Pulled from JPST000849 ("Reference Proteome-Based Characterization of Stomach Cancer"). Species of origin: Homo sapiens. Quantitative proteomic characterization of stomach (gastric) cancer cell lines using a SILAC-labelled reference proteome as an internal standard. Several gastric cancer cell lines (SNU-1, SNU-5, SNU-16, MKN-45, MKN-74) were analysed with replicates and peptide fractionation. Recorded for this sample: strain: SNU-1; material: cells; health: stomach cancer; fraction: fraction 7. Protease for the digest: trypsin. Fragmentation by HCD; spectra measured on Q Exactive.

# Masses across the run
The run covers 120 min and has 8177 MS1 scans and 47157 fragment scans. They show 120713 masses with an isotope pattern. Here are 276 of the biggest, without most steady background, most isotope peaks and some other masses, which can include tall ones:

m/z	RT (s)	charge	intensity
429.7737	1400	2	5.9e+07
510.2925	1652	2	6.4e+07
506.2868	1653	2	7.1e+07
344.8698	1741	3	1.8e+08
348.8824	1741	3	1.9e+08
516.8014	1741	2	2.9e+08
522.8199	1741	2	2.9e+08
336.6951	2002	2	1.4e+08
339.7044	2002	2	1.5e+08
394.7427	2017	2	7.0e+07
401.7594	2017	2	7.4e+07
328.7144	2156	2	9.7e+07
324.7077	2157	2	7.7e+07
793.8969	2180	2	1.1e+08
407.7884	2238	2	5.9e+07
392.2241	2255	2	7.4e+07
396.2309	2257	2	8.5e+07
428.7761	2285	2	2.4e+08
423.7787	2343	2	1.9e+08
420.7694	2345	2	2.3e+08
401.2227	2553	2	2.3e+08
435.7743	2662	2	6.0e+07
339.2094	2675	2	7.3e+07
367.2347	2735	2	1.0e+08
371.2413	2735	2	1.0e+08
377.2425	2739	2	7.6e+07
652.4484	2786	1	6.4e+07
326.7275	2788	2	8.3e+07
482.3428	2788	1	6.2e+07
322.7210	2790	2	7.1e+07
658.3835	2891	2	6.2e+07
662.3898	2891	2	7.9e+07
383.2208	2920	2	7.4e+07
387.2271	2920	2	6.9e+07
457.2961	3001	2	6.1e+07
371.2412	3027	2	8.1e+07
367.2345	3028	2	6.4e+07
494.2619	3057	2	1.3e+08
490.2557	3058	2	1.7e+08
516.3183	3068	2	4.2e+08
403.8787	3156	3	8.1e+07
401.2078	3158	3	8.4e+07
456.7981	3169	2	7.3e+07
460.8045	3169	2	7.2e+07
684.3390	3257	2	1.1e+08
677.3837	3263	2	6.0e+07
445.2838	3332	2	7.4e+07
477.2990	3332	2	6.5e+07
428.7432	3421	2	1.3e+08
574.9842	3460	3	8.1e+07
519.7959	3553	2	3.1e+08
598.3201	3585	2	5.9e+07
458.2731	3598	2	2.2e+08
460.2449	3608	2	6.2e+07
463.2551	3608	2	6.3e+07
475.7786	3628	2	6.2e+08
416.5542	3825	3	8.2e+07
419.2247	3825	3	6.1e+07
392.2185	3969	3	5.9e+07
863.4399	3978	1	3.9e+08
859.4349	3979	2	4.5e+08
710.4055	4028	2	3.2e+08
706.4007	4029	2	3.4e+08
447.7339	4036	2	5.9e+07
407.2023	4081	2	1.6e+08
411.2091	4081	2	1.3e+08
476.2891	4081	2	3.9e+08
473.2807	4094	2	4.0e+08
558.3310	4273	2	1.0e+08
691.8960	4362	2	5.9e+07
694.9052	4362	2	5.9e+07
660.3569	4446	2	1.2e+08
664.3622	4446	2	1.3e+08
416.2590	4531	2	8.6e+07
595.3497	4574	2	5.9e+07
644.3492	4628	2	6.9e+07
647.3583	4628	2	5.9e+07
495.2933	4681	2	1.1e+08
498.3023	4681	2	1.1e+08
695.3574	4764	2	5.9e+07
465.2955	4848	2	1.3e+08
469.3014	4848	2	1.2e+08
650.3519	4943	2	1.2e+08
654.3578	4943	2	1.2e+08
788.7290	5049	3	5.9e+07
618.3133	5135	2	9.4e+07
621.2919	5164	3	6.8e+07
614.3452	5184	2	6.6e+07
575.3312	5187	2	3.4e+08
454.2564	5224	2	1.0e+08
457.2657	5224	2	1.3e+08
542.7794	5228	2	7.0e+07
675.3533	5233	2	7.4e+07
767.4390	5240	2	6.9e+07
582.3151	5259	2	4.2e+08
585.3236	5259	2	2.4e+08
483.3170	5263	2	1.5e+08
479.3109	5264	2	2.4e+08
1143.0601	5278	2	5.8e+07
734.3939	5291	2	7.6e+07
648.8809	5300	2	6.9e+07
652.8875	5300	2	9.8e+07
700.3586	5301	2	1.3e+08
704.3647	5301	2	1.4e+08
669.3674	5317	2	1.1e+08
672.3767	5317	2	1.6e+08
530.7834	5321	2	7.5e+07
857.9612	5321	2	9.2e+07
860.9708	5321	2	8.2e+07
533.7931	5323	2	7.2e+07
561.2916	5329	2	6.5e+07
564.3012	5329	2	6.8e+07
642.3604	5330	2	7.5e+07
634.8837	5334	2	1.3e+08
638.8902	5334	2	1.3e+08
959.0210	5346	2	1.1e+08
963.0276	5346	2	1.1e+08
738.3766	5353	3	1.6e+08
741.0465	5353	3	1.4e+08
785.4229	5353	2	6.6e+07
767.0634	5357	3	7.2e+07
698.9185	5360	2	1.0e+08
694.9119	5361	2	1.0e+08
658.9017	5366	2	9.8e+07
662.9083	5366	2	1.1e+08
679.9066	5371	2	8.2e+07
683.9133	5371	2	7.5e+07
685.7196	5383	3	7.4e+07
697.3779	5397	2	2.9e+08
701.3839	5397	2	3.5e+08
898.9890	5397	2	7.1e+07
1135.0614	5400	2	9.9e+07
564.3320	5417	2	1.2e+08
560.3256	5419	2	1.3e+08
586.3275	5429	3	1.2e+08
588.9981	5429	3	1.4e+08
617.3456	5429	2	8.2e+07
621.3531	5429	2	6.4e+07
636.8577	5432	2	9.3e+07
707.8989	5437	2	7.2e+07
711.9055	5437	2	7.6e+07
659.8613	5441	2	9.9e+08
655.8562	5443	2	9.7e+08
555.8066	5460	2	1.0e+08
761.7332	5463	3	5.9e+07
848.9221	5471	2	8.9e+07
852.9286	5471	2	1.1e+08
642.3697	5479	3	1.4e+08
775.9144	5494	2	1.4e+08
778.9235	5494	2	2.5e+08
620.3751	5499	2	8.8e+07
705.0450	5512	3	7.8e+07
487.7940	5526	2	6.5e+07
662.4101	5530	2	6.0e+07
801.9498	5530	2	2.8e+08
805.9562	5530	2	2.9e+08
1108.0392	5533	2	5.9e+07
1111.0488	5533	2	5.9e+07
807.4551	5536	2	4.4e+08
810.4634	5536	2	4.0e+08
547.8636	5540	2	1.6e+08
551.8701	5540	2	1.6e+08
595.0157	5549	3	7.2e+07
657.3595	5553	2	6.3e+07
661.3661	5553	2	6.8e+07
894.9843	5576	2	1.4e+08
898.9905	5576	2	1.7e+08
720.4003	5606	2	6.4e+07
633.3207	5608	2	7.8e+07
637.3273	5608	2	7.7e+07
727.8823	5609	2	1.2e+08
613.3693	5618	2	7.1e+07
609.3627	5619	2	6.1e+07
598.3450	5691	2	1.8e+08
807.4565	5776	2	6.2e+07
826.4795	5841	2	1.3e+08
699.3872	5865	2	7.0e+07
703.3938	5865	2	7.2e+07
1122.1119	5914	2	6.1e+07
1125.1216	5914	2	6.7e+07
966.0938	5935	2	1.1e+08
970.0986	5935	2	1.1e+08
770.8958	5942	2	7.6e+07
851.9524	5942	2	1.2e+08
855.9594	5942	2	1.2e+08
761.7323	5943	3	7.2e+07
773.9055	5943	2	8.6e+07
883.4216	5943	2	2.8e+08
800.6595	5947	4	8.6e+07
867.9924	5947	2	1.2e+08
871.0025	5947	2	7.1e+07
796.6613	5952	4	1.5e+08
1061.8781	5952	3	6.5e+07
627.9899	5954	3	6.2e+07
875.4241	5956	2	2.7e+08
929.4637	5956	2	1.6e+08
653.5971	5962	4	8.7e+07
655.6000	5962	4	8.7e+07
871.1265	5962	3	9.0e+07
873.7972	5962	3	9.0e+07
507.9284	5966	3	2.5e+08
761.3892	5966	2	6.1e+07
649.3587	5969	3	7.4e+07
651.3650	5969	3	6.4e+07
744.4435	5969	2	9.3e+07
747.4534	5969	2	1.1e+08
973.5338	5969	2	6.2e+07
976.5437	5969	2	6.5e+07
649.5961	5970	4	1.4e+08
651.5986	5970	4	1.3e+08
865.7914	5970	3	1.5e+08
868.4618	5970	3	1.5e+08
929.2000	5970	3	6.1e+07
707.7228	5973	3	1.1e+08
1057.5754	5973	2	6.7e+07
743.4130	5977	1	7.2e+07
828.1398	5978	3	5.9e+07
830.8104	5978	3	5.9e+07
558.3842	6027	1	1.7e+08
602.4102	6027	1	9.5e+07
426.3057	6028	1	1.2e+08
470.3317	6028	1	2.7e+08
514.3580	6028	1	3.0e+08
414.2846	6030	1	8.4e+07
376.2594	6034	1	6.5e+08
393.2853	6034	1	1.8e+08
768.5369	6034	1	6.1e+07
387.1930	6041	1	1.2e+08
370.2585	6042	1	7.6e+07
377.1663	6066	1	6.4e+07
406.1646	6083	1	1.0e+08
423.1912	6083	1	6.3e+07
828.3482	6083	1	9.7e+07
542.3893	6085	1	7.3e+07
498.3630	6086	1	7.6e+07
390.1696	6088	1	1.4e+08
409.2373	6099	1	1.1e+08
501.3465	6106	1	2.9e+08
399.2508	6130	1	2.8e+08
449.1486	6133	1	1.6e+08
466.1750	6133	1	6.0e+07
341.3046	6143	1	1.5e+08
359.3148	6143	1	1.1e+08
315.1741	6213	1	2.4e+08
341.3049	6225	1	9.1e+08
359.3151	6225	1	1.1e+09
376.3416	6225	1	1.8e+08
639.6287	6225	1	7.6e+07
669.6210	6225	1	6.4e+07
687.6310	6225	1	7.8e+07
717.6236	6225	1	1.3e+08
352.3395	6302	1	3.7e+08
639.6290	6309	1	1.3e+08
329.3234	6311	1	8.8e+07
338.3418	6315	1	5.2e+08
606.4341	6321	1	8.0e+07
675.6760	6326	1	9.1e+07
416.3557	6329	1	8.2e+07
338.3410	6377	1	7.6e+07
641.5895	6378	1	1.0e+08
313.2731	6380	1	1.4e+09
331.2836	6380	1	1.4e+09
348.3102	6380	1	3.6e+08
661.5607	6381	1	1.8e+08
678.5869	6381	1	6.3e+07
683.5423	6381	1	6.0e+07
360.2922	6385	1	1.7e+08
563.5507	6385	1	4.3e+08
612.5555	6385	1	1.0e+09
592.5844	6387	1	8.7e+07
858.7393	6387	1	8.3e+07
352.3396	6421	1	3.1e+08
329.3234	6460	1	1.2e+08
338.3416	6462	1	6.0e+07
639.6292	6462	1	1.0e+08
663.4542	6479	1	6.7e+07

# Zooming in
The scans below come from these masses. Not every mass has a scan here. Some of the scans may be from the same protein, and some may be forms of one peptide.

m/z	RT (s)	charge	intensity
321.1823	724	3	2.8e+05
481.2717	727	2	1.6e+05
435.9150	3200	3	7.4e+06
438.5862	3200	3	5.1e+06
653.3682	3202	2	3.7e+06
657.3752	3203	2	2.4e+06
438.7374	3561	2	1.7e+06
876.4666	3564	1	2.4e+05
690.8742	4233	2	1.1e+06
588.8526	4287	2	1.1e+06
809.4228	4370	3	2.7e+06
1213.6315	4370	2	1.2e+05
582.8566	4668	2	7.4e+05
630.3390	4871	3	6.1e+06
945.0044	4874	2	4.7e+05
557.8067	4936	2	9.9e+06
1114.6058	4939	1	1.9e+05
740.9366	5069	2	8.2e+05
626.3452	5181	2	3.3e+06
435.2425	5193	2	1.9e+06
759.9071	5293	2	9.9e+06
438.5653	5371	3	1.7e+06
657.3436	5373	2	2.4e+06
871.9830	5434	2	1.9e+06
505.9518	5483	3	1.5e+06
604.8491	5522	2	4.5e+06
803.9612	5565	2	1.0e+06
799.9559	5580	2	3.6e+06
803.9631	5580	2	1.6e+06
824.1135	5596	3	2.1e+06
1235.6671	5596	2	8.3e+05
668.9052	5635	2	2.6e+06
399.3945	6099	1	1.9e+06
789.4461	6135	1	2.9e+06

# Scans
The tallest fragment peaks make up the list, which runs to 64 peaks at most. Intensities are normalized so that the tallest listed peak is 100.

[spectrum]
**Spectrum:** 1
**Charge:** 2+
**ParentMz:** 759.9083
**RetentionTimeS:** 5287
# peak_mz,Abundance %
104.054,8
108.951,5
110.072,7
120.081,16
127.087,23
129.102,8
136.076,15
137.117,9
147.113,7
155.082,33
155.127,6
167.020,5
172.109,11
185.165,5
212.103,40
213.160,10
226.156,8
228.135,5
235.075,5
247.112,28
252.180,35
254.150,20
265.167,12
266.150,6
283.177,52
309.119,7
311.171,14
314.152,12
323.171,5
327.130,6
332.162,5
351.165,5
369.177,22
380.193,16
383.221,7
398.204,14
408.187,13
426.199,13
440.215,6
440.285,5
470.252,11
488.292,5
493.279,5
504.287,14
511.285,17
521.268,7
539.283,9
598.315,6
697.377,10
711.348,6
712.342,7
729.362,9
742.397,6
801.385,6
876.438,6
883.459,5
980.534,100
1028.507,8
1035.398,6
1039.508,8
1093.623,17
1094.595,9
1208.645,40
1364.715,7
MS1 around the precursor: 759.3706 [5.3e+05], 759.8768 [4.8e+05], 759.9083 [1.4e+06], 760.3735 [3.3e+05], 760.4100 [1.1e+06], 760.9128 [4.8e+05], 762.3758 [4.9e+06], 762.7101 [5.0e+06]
Fragment matches: 104.054 [imm. M], 127.087 [a2], 137.117 [y1-H2O], 155.082 [b2], 155.127 [y1], 212.103 [b3], 228.135 [internal NL], 252.180 [y2], 254.150 [internal PGV], 283.177 [a4], 311.171 [b4], 314.152 [internal LSM-H2O], 332.162 [internal LSM], 369.177 [internal PGVD], 383.221 [y3], 398.204 [a5], 408.187 [b5-H2O], 426.199 [b5], 470.252 [y4], 511.285 [a6], 521.268 [b6-H2O], 539.283 [b6], 697.377 [y6], 980.534 [y9], 1093.623 [y10], 1208.645 [y11]
Suggested sequence: GPGVDLPSVNLSMPK(+8) (99%)
From: Neuroblast differentiation-associated protein AHNAK (AHNAK, Q09666)

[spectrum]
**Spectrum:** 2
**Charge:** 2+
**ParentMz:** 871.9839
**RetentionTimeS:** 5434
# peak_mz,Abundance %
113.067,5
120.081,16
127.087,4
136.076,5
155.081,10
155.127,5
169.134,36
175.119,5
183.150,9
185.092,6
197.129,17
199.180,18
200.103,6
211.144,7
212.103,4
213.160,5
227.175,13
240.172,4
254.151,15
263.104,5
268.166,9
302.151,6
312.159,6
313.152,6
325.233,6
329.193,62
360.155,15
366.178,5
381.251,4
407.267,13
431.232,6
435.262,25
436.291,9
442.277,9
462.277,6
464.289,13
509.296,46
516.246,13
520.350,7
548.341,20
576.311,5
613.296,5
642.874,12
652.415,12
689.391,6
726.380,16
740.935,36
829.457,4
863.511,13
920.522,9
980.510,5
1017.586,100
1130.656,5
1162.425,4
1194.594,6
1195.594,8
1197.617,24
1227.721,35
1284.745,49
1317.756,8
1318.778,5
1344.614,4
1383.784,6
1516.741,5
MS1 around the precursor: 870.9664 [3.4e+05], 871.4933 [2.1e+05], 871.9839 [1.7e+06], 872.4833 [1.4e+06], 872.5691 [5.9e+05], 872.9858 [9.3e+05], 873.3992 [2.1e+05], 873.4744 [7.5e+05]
Fragment matches: 120.081 [imm. F], 127.087 [internal GP-CO], 155.081 [internal GP], 169.134 [internal PV-CO], 175.119 [y1], 183.150 [internal PL-CO], 197.129 [internal PV], 199.180 [internal IL-CO], 211.144 [internal PL], 212.103 [internal PN], 227.175 [internal IL], 254.151 [internal PVG], 263.104 [b2], 268.166 [internal GPL], 329.193 [y3], 360.155 [b3], 366.178 [internal PGPN], 381.251 [internal ILPG], 442.277 [y4], 464.289 [internal PVGPL], 509.296 [y10++], 516.246 [b5], 576.311 [internal PLPGPN], 613.296 [b6], 642.874 [y13++], 652.415 [y6], 726.380 [b7], 740.935 [y15++], 863.511 [y8], 1017.586 [y10], 1227.721 [y12], 1284.745 [y13]
Suggested sequence: FDPVGPLPGPNPILPGR (99%)
From: F-box only protein 7 (FBXO7, Q9Y3I1)

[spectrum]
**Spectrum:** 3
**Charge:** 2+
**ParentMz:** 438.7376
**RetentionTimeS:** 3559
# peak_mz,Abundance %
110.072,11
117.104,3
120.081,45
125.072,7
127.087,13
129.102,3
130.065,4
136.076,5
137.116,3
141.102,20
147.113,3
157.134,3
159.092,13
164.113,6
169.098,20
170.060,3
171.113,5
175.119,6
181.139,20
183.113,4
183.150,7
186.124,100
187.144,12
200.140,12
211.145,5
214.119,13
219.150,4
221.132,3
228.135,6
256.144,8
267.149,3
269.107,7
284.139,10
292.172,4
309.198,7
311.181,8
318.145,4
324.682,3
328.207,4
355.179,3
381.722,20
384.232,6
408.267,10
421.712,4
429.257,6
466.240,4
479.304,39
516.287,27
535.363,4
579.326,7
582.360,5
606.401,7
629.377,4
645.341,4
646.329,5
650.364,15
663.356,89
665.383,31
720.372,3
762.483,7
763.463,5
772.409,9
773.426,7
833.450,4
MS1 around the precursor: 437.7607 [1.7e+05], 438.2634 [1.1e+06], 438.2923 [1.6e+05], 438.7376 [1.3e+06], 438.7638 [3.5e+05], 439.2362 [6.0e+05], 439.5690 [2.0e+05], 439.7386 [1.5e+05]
Fragment matches: 120.081 [imm. F], 164.113 [y1-NH3], 181.139 [y1], 186.124 [a2], 214.119 [b2], 311.181 [y2-NH3], 328.207 [y2], 429.257 [y3], 516.287 [y4], 645.341 [y5-H2O], 646.329 [y5-NH3], 663.356 [y5]
Suggested sequence: NVFSTFR(+6) (99%)
From: Atlastin-3 (ATL3, Q6DD88)

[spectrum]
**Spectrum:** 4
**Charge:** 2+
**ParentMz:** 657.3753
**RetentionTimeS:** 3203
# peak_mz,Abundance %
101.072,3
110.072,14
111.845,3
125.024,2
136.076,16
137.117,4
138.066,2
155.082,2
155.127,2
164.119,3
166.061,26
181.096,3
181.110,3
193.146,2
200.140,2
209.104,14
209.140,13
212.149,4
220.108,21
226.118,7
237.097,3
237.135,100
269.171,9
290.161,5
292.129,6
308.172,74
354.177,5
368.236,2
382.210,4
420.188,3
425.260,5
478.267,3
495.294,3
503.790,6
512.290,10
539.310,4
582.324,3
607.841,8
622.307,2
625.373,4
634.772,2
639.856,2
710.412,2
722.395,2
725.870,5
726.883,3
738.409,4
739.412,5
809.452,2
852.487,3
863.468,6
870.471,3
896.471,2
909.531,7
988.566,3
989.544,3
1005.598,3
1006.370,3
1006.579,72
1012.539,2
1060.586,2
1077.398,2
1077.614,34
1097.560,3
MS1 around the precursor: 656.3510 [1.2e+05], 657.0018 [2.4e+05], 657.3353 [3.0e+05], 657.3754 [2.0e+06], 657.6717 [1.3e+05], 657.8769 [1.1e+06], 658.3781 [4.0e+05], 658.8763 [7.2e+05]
Fragment matches: 110.072 [imm. H], 137.117 [y1-H2O], 155.082 [internal PG], 155.127 [y1], 181.110 [internal HA-CO], 209.104 [internal HA], 209.140 [a2], 212.149 [y2], 226.118 [internal APG], 237.135 [b2], 269.171 [y3], 290.161 [b3-H2O], 308.172 [b3], 368.236 [y4], 382.210 [internal PGLN], 425.260 [y5], 495.294 [internal PGLNL], 503.790 [y11++], 512.290 [y6], 539.310 [y12++], 582.324 [internal PGLNLS], 607.841 [y13++], 625.373 [y7], 722.395 [y8-NH3], 739.412 [y8], 909.531 [y10], 988.566 [y11-H2O], 989.544 [y11-NH3], 1006.579 [y11], 1060.586 [y12-NH3], 1077.614 [y12]
Suggested sequence: VHAPGLNLSGVGGK(+8) (99%)
From: Neuroblast differentiation-associated protein AHNAK (AHNAK, Q09666)

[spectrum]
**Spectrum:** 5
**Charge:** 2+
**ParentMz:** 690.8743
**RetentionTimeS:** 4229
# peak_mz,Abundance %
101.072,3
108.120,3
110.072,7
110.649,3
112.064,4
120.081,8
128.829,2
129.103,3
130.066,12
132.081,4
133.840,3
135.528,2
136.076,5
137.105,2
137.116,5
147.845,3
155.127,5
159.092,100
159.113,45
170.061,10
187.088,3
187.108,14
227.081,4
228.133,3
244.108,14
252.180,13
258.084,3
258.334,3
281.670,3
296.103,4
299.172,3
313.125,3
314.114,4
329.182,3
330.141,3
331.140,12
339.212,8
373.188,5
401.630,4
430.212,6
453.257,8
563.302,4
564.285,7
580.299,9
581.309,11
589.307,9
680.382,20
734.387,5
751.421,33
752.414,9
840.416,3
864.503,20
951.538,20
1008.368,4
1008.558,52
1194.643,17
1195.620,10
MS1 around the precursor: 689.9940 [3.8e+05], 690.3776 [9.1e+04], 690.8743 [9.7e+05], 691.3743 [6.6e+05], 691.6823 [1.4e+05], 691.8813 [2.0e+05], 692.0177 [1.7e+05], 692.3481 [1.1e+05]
Fragment matches: 101.072 [imm. Q], 137.116 [y1-H2O], 155.127 [y1], 159.092 [imm. W], 159.113 [a2], 187.108 [b2], 228.133 [internal VQ], 244.108 [internal WG], 252.180 [y2], 299.172 [internal AVQ], 329.182 [internal GSLA], 330.141 [internal QNS], 331.140 [internal WGS], 339.212 [y3], 373.188 [b3], 430.212 [b4], 453.257 [y4], 563.302 [y5-H2O], 564.285 [y5-NH3], 581.309 [y5], 589.307 [y11-NH3++], 680.382 [y6], 734.387 [y7-NH3], 751.421 [y7], 864.503 [y8], 951.538 [y9], 1008.558 [y10], 1194.643 [y11]
Suggested sequence: SVWGSLAVQNSPK(+8) (99%)
From: Negative elongation factor E (NELFE, P18615)

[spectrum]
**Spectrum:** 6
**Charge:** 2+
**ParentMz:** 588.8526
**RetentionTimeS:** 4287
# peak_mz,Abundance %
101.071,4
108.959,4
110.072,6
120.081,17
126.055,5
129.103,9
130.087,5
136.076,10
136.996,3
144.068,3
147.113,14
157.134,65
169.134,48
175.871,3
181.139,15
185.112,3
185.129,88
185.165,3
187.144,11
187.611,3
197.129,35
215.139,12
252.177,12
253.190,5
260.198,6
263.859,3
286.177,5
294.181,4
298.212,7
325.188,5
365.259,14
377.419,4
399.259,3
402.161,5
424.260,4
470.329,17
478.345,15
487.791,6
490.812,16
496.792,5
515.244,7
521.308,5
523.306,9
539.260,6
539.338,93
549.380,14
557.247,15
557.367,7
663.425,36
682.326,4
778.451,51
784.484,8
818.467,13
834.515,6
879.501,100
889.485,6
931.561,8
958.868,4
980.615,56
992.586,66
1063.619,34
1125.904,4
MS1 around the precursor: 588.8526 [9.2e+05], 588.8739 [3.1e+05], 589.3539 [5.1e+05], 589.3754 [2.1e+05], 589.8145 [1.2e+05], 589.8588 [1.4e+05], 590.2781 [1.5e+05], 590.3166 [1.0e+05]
Fragment matches: 157.134 [a2], 181.139 [y1], 185.129 [b2], 187.144 [internal LT-CO], 197.129 [internal LT-H2O], 215.139 [internal LT], 252.177 [y2], 286.177 [internal ALT], 298.212 [b3], 365.259 [y3], 399.259 [b4], 402.161 [internal TDNA], 478.345 [y4], 487.791 [y9-H2O++], 496.792 [y9++], 523.306 [y10-H2O++], 549.380 [y5], 663.425 [y6], 778.451 [y7], 879.501 [y8], 992.586 [y9], 1063.619 [y10]
Suggested sequence: IALTDNALIAR(+6) (90%)
From: Large ribosomal subunit protein uL30 (RPL7, P18124)

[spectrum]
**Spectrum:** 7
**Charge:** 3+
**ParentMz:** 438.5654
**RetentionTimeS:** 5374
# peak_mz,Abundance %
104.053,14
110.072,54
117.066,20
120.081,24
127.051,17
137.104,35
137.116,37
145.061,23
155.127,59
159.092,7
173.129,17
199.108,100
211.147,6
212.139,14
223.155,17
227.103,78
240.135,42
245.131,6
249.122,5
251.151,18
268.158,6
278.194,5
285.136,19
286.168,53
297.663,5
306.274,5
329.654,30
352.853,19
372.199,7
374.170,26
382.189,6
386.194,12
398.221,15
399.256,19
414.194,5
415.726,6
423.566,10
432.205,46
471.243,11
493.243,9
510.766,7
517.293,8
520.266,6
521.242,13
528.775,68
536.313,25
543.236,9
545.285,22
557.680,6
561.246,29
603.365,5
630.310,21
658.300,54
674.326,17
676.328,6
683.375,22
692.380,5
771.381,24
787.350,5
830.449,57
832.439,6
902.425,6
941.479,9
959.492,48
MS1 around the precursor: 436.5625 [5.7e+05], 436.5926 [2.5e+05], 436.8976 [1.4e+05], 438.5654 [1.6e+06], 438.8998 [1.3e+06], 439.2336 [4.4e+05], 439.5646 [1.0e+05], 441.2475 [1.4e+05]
Fragment matches: 104.053 [imm. M], 110.072 [imm. H], 117.066 [a2], 120.081 [imm. F], 127.051 [b2-H2O], 137.116 [y1-H2O], 145.061 [b2], 155.127 [y1], 199.108 [internal PE-CO], 211.147 [internal IP], 223.155 [internal HI-CO], 227.103 [internal PE], 240.135 [b3-H2O], 245.131 [internal IM], 251.151 [internal HI], 268.158 [y2-H2O], 285.136 [internal FH], 286.168 [y2], 352.853 [y8+++], 374.170 [internal PEF], 382.189 [internal HIM], 398.221 [internal FHI], 399.256 [y3], 415.726 [y6++], 432.205 [internal FFH], 471.243 [y7-H2O++], 520.266 [y8-NH3++], 521.242 [internal PEFF], 528.775 [y8++], 536.313 [y4], 545.285 [internal FFHI], 561.246 [internal EFFH], 658.300 [internal PEFFH], 683.375 [y5], 771.381 [internal PEFFHI], 830.449 [y6], 941.479 [y7-H2O], 959.492 [y7]
Suggested sequence: GSIPEFFHIMK(+8) (99%)
From: L-aminoadipate-semialdehyde dehydrogenase-phosphopantetheinyl transferase (AASDHPPT, Q9NRN7)

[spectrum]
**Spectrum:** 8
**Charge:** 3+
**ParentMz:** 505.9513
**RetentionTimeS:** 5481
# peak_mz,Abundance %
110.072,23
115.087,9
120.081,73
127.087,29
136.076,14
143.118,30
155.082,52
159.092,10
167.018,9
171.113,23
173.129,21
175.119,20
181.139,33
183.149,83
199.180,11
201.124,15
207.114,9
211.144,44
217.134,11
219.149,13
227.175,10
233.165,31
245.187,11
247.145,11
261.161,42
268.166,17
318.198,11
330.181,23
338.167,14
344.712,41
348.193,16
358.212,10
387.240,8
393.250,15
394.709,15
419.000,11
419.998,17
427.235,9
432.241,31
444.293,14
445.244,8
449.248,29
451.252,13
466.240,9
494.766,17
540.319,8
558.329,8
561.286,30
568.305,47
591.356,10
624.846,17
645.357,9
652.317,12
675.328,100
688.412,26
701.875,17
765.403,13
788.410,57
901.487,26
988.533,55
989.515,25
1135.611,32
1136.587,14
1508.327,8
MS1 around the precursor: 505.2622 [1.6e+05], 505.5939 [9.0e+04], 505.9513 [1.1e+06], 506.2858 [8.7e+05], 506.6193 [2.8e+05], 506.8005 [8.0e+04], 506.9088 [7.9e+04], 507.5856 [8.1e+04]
Fragment matches: 110.072 [imm. H], 120.081 [imm. F], 127.087 [internal GP-CO], 143.118 [a2], 155.082 [internal GP], 171.113 [b2], 173.129 [internal SL-CO], 181.139 [y1], 183.149 [internal PL-CO], 199.180 [internal LL-CO], 201.124 [internal SL], 211.144 [internal PL], 227.175 [internal LL], 233.165 [internal LF-CO], 261.161 [internal LF], 268.166 [b3], 318.198 [y2], 330.181 [internal LFS-H2O], 338.167 [y5++], 348.193 [internal LFS], 358.212 [internal PLF], 394.709 [y6++], 432.241 [y3], 445.244 [internal PLFS], 449.248 [y11+++], 451.252 [y7++], 494.766 [y8++], 558.329 [internal PLFSL], 561.286 [y4], 568.305 [y9++], 624.846 [y10++], 675.328 [y5], 701.875 [y12++], 788.410 [y6], 901.487 [y7], 988.533 [y8]
Suggested sequence: LGPLFSLLNENHR(+6) (99%)
From: 26S proteasome non-ATPase regulatory subunit 5 (PSMD5, Q16401)

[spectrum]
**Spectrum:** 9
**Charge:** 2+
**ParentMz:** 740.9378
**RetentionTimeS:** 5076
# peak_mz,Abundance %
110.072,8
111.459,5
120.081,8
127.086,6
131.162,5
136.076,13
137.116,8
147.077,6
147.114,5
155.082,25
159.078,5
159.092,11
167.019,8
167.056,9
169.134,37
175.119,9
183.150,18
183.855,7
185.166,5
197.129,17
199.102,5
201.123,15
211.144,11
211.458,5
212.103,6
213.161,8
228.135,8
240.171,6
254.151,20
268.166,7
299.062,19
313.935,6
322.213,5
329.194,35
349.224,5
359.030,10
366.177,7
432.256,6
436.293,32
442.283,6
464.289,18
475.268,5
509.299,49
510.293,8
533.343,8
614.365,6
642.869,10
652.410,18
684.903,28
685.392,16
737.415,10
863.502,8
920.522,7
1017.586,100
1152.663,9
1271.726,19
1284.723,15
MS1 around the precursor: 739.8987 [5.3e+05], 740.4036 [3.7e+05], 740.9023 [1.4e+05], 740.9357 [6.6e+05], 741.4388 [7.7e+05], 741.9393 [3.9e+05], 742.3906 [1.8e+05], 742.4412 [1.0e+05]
Compared with scan 2, the neutral mass is about 262.09 Da lighter. Shared peaks include scan 2's y3, y4, y6, y8, y10, y10++, y13 and y13++. Shifted by that mass: scan 2's b5 to 254.151 (b3 here), b7 to 464.289 (b5 here).
Fragment matches: 127.086 [internal GP-CO], 155.082 [internal GP], 169.134 [a2], 175.119 [y1], 183.150 [internal PL-CO], 197.129 [b2], 211.144 [internal PL], 212.103 [internal PN], 254.151 [b3], 268.166 [internal GPL], 329.194 [y3], 366.177 [internal PGPN], 432.256 [y8++], 436.293 [a5], 442.283 [y4], 464.289 [b5], 509.299 [y10++], 614.365 [y12++], 642.869 [y13++], 652.410 [y6], 863.502 [y8], 920.522 [y9], 1017.586 [y10], 1152.663 [b12], 1284.723 [y13]
Suggested sequence: PVGPLPGPNPILPGR (99%)
From: F-box only protein 7 (FBXO7, Q9Y3I1)

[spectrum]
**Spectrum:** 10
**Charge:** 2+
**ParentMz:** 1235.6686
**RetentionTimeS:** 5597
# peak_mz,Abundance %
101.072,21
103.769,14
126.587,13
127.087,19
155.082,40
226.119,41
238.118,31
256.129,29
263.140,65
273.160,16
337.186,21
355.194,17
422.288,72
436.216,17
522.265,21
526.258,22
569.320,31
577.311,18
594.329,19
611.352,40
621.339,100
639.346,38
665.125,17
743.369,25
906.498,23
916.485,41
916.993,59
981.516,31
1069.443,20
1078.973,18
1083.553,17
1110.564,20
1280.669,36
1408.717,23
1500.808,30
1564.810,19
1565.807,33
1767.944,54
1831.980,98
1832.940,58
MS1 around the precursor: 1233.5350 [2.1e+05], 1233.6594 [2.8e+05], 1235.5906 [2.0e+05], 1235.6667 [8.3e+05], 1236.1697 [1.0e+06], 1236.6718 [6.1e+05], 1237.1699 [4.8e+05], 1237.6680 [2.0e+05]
Fragment matches: 101.072 [imm. Q], 127.087 [a2], 155.082 [b2], 238.118 [b3-H2O], 256.129 [b3], 337.186 [b4-H2O], 355.194 [b4], 422.288 [y4], 526.258 [b7], 569.320 [y5], 621.339 [b8-H2O], 639.346 [b8], 906.498 [b11], 916.485 [y18++], 916.993 [y18++ isotope], 981.516 [y9], 1110.564 [y10], 1280.669 [y12], 1408.717 [y13], 1500.808 [y15-CH4SO], 1564.810 [y15], 1565.807 [y15 isotope], 1831.980 [y18]
Suggested sequence: GPTVGGGLPGIGVQGLEGNLQM(ox)PGIK(+8) (90%)
From: Neuroblast differentiation-associated protein AHNAK (AHNAK, Q09666)

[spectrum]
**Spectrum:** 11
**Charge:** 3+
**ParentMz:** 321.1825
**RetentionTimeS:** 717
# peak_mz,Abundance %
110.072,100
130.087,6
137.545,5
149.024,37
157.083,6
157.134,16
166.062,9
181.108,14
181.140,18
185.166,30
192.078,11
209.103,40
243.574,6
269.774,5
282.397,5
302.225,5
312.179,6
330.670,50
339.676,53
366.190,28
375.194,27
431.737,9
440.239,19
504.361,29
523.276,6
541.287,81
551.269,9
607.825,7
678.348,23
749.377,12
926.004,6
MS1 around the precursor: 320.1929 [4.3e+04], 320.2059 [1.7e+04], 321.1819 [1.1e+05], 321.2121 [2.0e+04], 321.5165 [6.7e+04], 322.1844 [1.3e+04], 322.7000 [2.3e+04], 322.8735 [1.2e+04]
Fragment matches: 110.072 [imm. H], 181.108 [internal AH-CO], 181.140 [y1], 185.166 [a2], 209.103 [internal AH], 312.179 [y2], 330.670 [y5-H2O++], 339.676 [y5++], 366.190 [y6-H2O++], 375.194 [y6++], 431.737 [y7++], 440.239 [y3], 523.276 [y4-H2O], 541.287 [y4], 678.348 [y5], 749.377 [y6]
Suggested sequence: VIAHTQMR(+6) (99%)
From: Large ribosomal subunit protein uL3 (RPL3, P39023)

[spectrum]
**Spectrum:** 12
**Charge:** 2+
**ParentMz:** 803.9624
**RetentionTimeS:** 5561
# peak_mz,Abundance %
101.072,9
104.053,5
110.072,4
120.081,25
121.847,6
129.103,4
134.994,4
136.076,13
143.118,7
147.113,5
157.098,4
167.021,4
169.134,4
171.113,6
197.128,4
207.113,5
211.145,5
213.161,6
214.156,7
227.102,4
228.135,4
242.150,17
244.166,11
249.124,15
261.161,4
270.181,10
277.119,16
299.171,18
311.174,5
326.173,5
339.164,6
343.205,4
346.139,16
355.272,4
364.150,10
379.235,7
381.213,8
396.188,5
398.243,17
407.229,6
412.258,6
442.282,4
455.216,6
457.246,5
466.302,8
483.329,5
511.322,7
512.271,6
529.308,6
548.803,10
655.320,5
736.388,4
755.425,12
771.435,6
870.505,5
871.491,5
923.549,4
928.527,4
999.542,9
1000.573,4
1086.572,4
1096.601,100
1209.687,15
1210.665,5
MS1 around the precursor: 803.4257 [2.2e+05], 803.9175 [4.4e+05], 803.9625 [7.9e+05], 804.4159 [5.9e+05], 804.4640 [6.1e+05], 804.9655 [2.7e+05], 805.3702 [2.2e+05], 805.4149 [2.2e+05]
Fragment matches: 101.072 [imm. Q], 129.103 [a2], 157.098 [b2], 270.181 [b3], 299.171 [internal GIQ], 326.173 [internal PEV], 343.205 [y3], 381.213 [b4-NH3], 398.243 [b4], 412.258 [internal GIQL], 455.216 [internal PEVE], 483.329 [a5], 511.322 [b5], 529.308 [y5], 548.803 [y10++], 771.435 [y7], 870.505 [y8], 999.542 [y9], 1096.601 [y10], 1209.687 [y11]
Suggested sequence: VGIQLPEVELSVSTK(+8) (99%)
From: Neuroblast differentiation-associated protein AHNAK (AHNAK, Q09666)

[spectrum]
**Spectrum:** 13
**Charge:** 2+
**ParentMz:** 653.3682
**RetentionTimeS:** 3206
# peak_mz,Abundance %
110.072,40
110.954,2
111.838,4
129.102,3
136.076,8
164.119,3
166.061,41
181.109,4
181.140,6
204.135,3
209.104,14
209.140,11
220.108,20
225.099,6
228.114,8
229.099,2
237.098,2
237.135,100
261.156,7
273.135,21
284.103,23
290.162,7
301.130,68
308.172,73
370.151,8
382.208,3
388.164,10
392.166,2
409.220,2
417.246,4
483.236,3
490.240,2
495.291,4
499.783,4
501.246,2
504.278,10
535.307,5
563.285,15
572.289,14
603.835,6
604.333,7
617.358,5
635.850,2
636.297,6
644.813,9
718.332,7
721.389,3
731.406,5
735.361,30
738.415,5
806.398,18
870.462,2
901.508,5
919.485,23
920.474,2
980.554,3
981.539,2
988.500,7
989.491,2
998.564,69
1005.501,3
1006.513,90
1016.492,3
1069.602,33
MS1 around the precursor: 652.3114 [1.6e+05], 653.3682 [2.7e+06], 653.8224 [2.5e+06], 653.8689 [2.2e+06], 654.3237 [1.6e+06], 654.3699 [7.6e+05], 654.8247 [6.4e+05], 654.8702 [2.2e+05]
Against scan 4, this peptide measures about 8.01 Da lighter. The peaks in common include that scan's b2 and b3. Moved by the same mass: that scan's y2 to 204.135, y3 to 261.156, y5 to 417.246, y6 to 504.278, y7 to 617.358.
Fragment matches: 110.072 [imm. H], 129.102 [y1-H2O], 181.109 [internal HA-CO], 204.135 [y2], 209.104 [internal HA], 209.140 [a2], 237.135 [b2], 261.156 [y3], 290.162 [b3-H2O], 308.172 [b3], 382.208 [internal PGLN], 417.246 [y5], 495.291 [internal PGLNL], 499.783 [y11++], 504.278 [y6], 535.307 [y12++], 603.835 [y13++], 604.333 [y13++ isotope], 617.358 [y7], 731.406 [y8], 901.508 [y10], 980.554 [y11-H2O], 981.539 [y11-NH3], 998.564 [y11], 1069.602 [y12]
Suggested sequence: VHAPGLNLSGVGGK (99%)
From: Neuroblast differentiation-associated protein AHNAK (AHNAK, Q09666)

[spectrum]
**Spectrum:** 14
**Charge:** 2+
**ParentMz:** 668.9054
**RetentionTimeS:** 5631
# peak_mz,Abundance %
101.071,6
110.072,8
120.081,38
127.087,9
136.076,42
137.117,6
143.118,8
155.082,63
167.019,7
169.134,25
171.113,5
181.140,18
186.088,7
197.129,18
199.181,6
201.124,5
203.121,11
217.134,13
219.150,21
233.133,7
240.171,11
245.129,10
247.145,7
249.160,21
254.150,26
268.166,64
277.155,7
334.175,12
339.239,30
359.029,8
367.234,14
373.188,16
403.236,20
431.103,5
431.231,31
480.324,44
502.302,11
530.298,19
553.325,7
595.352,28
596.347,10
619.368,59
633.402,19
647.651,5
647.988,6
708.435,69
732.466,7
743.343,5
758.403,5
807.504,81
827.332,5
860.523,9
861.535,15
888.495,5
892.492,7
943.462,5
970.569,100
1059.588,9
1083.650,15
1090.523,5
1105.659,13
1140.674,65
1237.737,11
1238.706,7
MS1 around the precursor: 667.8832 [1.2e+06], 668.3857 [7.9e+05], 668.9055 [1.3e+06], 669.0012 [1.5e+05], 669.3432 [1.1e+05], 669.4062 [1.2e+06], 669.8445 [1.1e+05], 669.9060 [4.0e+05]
Fragment matches: 127.087 [internal PG-CO], 136.076 [imm. Y], 143.118 [internal GL-CO], 155.082 [internal PG], 169.134 [a2], 171.113 [internal GL], 181.140 [y1], 197.129 [b2], 201.124 [internal SI], 249.160 [internal LY-CO], 254.150 [b3], 268.166 [internal PGL], 277.155 [internal LY], 334.175 [internal GLY], 339.239 [a4], 367.234 [b4], 431.231 [internal PGLY], 480.324 [y4], 502.302 [a5], 530.298 [b5], 595.352 [y5], 619.368 [y11++], 708.435 [y6], 807.504 [y7], 970.569 [y8], 1083.650 [y9], 1140.674 [y10], 1237.737 [y11]
Suggested sequence: VPGLYVIDSIVR(+6) (90%)
From: SR-related and CTD-associated factor 8 (SCAF8, Q9UPN6) (or a close relative)

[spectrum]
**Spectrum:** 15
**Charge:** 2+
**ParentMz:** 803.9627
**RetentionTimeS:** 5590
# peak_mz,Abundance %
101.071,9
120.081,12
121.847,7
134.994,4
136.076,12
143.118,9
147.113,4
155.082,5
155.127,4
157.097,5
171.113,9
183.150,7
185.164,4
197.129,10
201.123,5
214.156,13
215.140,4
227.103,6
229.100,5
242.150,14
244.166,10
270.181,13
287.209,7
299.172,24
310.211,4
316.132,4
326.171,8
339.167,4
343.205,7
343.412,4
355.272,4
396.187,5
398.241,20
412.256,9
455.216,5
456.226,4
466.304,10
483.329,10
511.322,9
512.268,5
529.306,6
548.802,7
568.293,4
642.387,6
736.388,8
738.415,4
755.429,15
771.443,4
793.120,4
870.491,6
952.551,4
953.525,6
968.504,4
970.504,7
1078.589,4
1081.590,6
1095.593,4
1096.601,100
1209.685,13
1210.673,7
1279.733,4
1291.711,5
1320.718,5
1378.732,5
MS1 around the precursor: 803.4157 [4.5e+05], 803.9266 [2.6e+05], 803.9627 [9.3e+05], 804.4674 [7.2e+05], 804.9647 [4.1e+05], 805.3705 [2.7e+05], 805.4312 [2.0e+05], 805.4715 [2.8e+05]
Same precursor as scan 12 and at about the same time. The peaks in common include that scan's b5, y3, y5, y7, y8, y10, y10++ and y11.
Fragment matches: 101.071 [imm. Q], 155.127 [y1], 157.097 [b2], 270.181 [b3], 299.172 [internal GIQ], 326.171 [internal PEV], 343.205 [y3], 398.241 [b4], 412.256 [internal GIQL], 455.216 [internal PEVE], 483.329 [a5], 511.322 [b5], 529.306 [y5], 548.802 [y10++], 568.293 [internal PEVEL], 642.387 [y6], 771.443 [y7], 870.491 [y8], 1078.589 [y10-H2O], 1096.601 [y10], 1209.685 [y11], 1320.718 [y12-NH3]
Suggested sequence: VGIQLPEVELSVSTK(+8) (99%)
From: Neuroblast differentiation-associated protein AHNAK (AHNAK, Q09666)

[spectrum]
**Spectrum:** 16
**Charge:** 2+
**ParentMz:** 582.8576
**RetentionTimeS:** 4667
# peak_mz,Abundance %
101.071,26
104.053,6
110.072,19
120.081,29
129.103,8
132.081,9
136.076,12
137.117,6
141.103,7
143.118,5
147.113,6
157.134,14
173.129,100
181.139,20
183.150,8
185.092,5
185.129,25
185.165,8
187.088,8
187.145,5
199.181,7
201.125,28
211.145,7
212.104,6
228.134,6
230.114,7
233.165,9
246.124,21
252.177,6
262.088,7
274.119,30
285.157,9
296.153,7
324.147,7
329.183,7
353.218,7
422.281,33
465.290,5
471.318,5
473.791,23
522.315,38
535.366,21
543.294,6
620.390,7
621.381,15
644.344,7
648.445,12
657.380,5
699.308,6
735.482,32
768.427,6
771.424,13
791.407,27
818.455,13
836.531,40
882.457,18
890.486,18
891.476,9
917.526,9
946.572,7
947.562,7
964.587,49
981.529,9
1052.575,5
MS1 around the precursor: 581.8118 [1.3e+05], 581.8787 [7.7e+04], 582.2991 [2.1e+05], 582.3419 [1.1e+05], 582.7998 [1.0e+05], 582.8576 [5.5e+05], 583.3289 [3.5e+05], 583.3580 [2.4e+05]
Fragment matches: 101.071 [imm. Q], 157.134 [internal LA-CO], 173.129 [a2], 181.139 [y1], 185.129 [internal LA], 201.125 [b2], 212.104 [internal QT-H2O], 228.134 [internal VQ], 230.114 [internal QT], 252.177 [y2], 329.183 [b3], 422.281 [y4], 473.791 [y9-H2O++], 535.366 [y5], 648.445 [y6], 735.482 [y7], 836.531 [y8], 946.572 [y9-H2O], 947.562 [y9-NH3], 964.587 [y9]
Suggested sequence: TVQTSLLGLAR(+6) (99%)
From: Neurobeachin-like protein 2 (NBEAL2, Q6ZNJ1)

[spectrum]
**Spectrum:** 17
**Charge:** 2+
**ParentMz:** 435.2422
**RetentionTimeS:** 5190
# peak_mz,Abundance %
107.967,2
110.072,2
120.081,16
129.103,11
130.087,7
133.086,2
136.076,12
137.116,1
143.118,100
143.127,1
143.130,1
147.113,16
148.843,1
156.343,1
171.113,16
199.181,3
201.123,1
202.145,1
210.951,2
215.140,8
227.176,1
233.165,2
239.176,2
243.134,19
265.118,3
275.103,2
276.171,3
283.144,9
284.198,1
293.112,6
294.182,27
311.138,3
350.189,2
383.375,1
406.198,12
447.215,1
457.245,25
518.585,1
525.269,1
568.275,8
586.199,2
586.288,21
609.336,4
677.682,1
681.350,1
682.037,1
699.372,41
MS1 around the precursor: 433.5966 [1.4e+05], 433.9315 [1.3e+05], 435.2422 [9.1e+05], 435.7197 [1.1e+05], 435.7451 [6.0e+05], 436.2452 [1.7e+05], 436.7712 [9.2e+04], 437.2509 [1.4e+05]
Fragment matches: 120.081 [imm. F], 129.103 [y1-H2O], 130.087 [y1-NH3], 136.076 [imm. Y], 143.118 [a2], 147.113 [y1], 171.113 [b2], 199.181 [internal LL-CO], 215.140 [internal LE-CO], 227.176 [internal LL], 243.134 [internal LE], 265.118 [internal EY-CO], 275.103 [internal EY-H2O], 276.171 [y2-H2O], 283.144 [internal YF-CO], 284.198 [b3], 293.112 [internal EY], 294.182 [y2], 311.138 [internal YF], 350.189 [y5++], 406.198 [internal LEY], 457.245 [y3], 568.275 [y4-H2O], 586.288 [y4], 699.372 [y5]
Suggested sequence: GLLEYFK (98%)
From: Atlastin-3 (ATL3, Q6DD88)

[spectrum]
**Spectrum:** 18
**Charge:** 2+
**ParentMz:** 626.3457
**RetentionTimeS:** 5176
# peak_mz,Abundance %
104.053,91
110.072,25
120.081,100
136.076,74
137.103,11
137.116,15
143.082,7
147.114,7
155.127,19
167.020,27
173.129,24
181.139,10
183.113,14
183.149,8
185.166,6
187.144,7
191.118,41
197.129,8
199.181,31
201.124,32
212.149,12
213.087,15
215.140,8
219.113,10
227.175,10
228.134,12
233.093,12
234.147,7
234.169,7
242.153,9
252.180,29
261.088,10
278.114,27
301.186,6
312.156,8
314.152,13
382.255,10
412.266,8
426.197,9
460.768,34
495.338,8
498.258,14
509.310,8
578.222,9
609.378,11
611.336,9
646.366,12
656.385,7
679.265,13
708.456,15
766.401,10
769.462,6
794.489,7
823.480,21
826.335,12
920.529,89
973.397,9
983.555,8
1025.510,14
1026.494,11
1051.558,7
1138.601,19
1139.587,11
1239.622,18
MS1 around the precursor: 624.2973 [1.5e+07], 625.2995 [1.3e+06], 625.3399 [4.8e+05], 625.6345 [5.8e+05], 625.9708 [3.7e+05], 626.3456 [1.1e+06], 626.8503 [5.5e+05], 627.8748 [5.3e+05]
Fragment matches: 104.053 [imm. M], 137.116 [y1-H2O], 155.127 [y1], 173.129 [a2], 183.113 [b2-H2O], 201.124 [b2], 312.156 [internal PDV], 314.152 [b3-H2O], 382.255 [y3], 426.197 [internal PDVN], 460.768 [y8++], 495.338 [y4], 609.378 [y5], 708.456 [y6], 823.480 [y7], 920.529 [y8], 1051.558 [y9], 1138.601 [y10]
Suggested sequence: ISMPDVNLNLK(+8) (99%)
From: Neuroblast differentiation-associated protein AHNAK (AHNAK, Q09666)

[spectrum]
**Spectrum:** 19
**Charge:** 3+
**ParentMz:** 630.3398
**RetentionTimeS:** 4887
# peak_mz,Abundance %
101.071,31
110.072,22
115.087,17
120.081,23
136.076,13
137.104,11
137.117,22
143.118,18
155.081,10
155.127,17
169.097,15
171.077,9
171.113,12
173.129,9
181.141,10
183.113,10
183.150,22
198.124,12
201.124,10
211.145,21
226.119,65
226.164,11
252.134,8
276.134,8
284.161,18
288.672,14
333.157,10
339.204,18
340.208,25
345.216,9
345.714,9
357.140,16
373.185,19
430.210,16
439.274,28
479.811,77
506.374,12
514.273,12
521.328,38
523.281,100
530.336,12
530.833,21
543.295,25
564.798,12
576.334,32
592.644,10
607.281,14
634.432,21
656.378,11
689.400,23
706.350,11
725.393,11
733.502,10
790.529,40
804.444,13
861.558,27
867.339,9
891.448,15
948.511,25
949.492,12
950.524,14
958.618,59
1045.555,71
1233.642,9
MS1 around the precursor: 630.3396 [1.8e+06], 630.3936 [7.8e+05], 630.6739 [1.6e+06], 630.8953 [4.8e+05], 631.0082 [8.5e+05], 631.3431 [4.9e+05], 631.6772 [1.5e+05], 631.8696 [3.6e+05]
Fragment matches: 101.071 [imm. Q], 110.072 [imm. H], 120.081 [imm. F], 137.117 [y1-H2O], 155.127 [y1], 183.150 [a2], 211.145 [b2], 226.164 [y2], 288.672 [y5++], 333.157 [internal QFG], 339.204 [b3], 340.208 [y3], 345.216 [y6++], 357.140 [internal PGSD], 373.185 [internal PQF], 430.210 [internal PQFG], 439.274 [y4], 514.273 [y10-H2O++], 523.281 [y10++], 543.295 [b5], 564.798 [y11-H2O++], 576.334 [y5], 592.644 [y17+++], 607.281 [internal PGSDLH], 656.378 [b6], 725.393 [b7-H2O], 804.444 [y7], 948.511 [y9], 1045.555 [y10], 1233.642 [y12]
Suggested sequence: LPQFGISTPGSDLHVNAK(+8) (99%)
From: Neuroblast differentiation-associated protein AHNAK (AHNAK, Q09666)

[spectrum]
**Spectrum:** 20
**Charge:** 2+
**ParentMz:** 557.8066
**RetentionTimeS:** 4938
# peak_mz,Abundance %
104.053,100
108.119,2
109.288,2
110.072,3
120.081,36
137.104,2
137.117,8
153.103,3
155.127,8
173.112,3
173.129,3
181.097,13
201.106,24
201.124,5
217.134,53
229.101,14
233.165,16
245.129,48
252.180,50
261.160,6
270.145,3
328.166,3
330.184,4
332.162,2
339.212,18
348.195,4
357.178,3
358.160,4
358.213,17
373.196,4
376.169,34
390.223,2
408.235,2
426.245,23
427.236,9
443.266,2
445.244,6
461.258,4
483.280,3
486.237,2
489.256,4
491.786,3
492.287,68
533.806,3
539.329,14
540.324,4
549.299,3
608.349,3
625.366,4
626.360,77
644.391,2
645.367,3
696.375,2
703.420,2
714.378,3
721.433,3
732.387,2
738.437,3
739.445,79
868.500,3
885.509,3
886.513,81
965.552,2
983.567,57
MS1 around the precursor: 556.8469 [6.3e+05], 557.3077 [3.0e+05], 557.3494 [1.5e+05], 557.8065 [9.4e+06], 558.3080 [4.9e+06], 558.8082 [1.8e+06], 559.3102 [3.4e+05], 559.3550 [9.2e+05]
Fragment matches: 104.053 [imm. M], 120.081 [imm. F], 137.117 [y1-H2O], 155.127 [y1], 173.129 [internal LS-CO], 201.106 [a2], 201.124 [internal LS], 217.134 [internal PF-CO], 229.101 [b2], 245.129 [internal PF], 252.180 [y2], 261.160 [y5-H2O++], 330.184 [internal FLS-H2O], 339.212 [y3], 348.195 [internal FLS], 358.160 [b3-H2O], 358.213 [internal PFL], 376.169 [b3], 408.235 [y4-H2O], 426.245 [y4], 445.244 [internal PFLS], 461.258 [a4], 483.280 [y9-H2O++], 489.256 [b4], 492.287 [y9++], 539.329 [y5], 549.299 [precursor-NH3++], 608.349 [y6-H2O], 626.360 [y6], 721.433 [y7-H2O], 739.445 [y7], 868.500 [y8-H2O], 886.513 [y8], 965.552 [y9-H2O], 983.567 [y9]
Suggested sequence: MPFLSISSPK(+8) (99%)
From: Neuroblast differentiation-associated protein AHNAK (AHNAK, Q09666)

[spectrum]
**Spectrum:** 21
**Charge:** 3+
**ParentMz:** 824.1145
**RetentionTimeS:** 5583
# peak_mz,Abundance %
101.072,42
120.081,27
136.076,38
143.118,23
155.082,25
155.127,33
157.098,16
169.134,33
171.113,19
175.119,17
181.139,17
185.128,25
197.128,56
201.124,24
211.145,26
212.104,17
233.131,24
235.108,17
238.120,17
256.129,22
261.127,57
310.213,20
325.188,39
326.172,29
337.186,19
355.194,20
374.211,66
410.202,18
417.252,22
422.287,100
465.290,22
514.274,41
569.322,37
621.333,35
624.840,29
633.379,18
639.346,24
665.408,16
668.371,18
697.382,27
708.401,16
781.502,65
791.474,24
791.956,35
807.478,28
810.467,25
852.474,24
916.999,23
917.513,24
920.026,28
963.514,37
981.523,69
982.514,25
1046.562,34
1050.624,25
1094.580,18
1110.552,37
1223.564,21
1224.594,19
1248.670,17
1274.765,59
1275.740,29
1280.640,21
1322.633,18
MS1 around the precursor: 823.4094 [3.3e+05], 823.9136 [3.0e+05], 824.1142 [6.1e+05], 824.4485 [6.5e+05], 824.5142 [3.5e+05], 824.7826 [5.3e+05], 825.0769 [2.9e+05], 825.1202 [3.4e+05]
The same neutral mass as scan 10, at another charge and at about the same time. Shared peaks include that scan's b2, b3, b4, b8, y4, y5, y9 and y10.
Fragment matches: 101.072 [imm. Q], 155.082 [b2], 155.127 [y1], 238.120 [b3-H2O], 256.129 [b3], 325.188 [internal GGLP], 337.186 [b4-H2O], 355.194 [b4], 422.287 [y4], 569.322 [y5], 621.333 [b8-H2O], 633.379 [y6-CH4SO], 639.346 [b8], 697.382 [y6], 810.467 [y7], 963.514 [b12], 981.523 [y9], 1110.552 [y10]
Suggested sequence: GPTVGGGLPGIGVQGLEGNLQM(ox)PGIK(+8) (90%)
From: Neuroblast differentiation-associated protein AHNAK (AHNAK, Q09666)

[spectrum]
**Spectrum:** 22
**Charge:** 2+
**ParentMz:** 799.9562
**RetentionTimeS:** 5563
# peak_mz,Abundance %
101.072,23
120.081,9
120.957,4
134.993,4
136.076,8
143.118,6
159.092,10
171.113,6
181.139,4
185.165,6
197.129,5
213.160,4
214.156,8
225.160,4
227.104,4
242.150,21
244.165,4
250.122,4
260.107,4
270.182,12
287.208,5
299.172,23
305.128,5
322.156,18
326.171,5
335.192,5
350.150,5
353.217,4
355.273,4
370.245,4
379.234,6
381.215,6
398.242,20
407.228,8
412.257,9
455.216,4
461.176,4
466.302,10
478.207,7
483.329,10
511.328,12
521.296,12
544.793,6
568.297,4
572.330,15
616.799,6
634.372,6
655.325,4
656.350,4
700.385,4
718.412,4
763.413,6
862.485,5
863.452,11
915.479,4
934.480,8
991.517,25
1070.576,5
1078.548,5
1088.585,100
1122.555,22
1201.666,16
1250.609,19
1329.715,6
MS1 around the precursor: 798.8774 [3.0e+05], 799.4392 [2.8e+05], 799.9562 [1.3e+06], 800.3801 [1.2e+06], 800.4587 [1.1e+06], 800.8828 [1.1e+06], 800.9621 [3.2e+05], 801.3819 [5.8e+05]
Relative to scan 12, this peptide measures about 8.01 Da lighter. Shared peaks include scan 12's b3, b4 and b5. Shifted by that mass: that scan's y3 to 335.192, y5 to 521.296, y7 to 763.413, y8 to 862.485, y9 to 991.517.
Fragment matches: 101.072 [imm. Q], 270.182 [b3], 299.172 [internal GIQ], 326.171 [internal PEV], 335.192 [y3], 370.245 [a4], 381.215 [b4-NH3], 398.242 [b4], 412.257 [internal GIQL], 455.216 [internal PEVE], 483.329 [a5], 511.328 [b5], 521.296 [y5], 544.793 [y10++], 568.297 [internal PEVEL], 634.372 [y6], 655.325 [internal PEVELS], 656.350 [y12-H2O++], 763.413 [y7], 862.485 [y8], 991.517 [y9], 1070.576 [y10-H2O], 1088.585 [y10], 1201.666 [y11], 1329.715 [y12]
Suggested sequence: VGIQLPEVELSVSTK (99%)
From: Neuroblast differentiation-associated protein AHNAK (AHNAK, Q09666)

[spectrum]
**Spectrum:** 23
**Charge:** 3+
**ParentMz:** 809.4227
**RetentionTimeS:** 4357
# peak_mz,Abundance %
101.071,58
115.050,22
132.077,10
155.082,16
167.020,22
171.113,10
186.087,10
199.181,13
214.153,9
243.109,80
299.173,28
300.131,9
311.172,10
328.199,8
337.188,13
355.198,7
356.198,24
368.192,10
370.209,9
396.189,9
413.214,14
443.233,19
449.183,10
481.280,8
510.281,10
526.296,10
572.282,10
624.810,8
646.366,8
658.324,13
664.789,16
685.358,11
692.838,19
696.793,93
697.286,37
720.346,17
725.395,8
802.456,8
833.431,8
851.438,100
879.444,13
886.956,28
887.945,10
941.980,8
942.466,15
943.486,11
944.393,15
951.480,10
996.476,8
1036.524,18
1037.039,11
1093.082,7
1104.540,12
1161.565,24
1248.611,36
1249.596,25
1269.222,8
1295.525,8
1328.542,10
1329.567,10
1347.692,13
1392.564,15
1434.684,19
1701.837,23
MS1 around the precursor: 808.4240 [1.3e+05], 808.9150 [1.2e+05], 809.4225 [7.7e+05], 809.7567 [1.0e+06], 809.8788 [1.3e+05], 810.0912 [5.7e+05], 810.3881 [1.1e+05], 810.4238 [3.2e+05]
Fragment matches: 101.071 [imm. Q], 115.050 [b2], 155.082 [internal PG], 171.113 [internal IG], 186.087 [internal GQ], 243.109 [b3], 299.173 [internal GQI], 328.199 [a4], 355.198 [internal PGLS], 356.198 [b4], 370.209 [internal GLQA], 396.189 [b5-NH3], 413.214 [b5], 443.233 [y5], 526.296 [b6], 572.282 [y6], 624.810 [y13++], 685.358 [y7], 725.395 [b8], 851.438 [y18++], 879.444 [y9], 886.956 [y19++], 941.980 [y20-H2O++], 942.466 [y20-NH3++], 1104.540 [y11], 1161.565 [y12], 1248.611 [y13], 1347.692 [y14], 1434.684 [y15], 1701.837 [y18]
Suggested sequence: GGQIGLQAPGLSVSGPQGHLESGSGK(+8) (99%)
From: Neuroblast differentiation-associated protein AHNAK (AHNAK, Q09666)

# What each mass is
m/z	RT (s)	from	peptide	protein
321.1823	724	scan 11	VIAHTQMR(+6)	RPL3
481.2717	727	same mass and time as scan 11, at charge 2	VIAHTQMR(+6)	RPL3
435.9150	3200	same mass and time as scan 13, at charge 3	VHAPGLNLSGVGGK	AHNAK
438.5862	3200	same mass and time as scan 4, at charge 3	VHAPGLNLSGVGGK(+8)	AHNAK
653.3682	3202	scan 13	VHAPGLNLSGVGGK	AHNAK
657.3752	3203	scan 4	VHAPGLNLSGVGGK(+8)	AHNAK
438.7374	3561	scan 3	NVFSTFR(+6)	ATL3
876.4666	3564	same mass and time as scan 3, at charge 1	NVFSTFR(+6)	ATL3
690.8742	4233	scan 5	SVWGSLAVQNSPK(+8)	NELFE
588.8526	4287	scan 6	IALTDNALIAR(+6)	RPL7
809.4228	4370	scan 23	GGQIGLQAPGLSVSGPQGHLESGSGK(+8)	AHNAK
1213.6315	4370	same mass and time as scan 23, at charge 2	GGQIGLQAPGLSVSGPQGHLESGSGK(+8)	AHNAK
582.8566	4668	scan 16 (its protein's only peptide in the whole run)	TVQTSLLGLAR(+6)	NBEAL2 (rests on one peptide)
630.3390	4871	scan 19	LPQFGISTPGSDLHVNAK(+8)	AHNAK
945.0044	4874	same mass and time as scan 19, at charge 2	LPQFGISTPGSDLHVNAK(+8)	AHNAK
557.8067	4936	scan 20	MPFLSISSPK(+8)	AHNAK
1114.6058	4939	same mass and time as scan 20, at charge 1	MPFLSISSPK(+8)	AHNAK
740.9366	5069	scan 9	PVGPLPGPNPILPGR	FBXO7
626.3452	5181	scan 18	ISMPDVNLNLK(+8)	AHNAK
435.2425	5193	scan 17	GLLEYFK	ATL3
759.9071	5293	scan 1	GPGVDLPSVNLSMPK(+8)	AHNAK
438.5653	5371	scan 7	GSIPEFFHIMK(+8)	AASDHPPT
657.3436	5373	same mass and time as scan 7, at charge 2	GSIPEFFHIMK(+8)	AASDHPPT
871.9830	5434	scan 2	FDPVGPLPGPNPILPGR	FBXO7
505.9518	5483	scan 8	LGPLFSLLNENHR(+6)	PSMD5
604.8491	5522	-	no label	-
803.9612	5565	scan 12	VGIQLPEVELSVSTK(+8)	AHNAK
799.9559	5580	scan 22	VGIQLPEVELSVSTK	AHNAK
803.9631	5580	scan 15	VGIQLPEVELSVSTK(+8)	AHNAK
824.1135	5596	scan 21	GPTVGGGLPGIGVQGLEGNLQM(ox)PGIK(+8)	AHNAK
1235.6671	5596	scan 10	GPTVGGGLPGIGVQGLEGNLQM(ox)PGIK(+8)	AHNAK
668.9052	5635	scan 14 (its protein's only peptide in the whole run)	VPGLYVIDSIVR(+6)	SCAF8 (or a close relative) (rests on one peptide)
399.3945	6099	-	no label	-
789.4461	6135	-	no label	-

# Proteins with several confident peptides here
- Scans 1, 4, 10, 12, 13, 15, 18, 19, 20, 21, 22 and 23: 8 peptides of Neuroblast differentiation-associated protein AHNAK (AHNAK, Q09666). These scans cover residues 2184-2194, 3405-3414, 5282-5296, 5324-5337, 5408-5425, 5473-5498, 5630-5655 and 5874-5888 of its 5890 residues.
- Scans 2 and 9: 2 peptides of F-box only protein 7 (FBXO7, Q9Y3I1). These scans cover residues 482-498 of its 522 residues.
- Scans 3 and 17: 2 peptides of Atlastin-3 (ATL3, Q6DD88). These scans cover residues 320-326 and 436-442 of its 541 residues.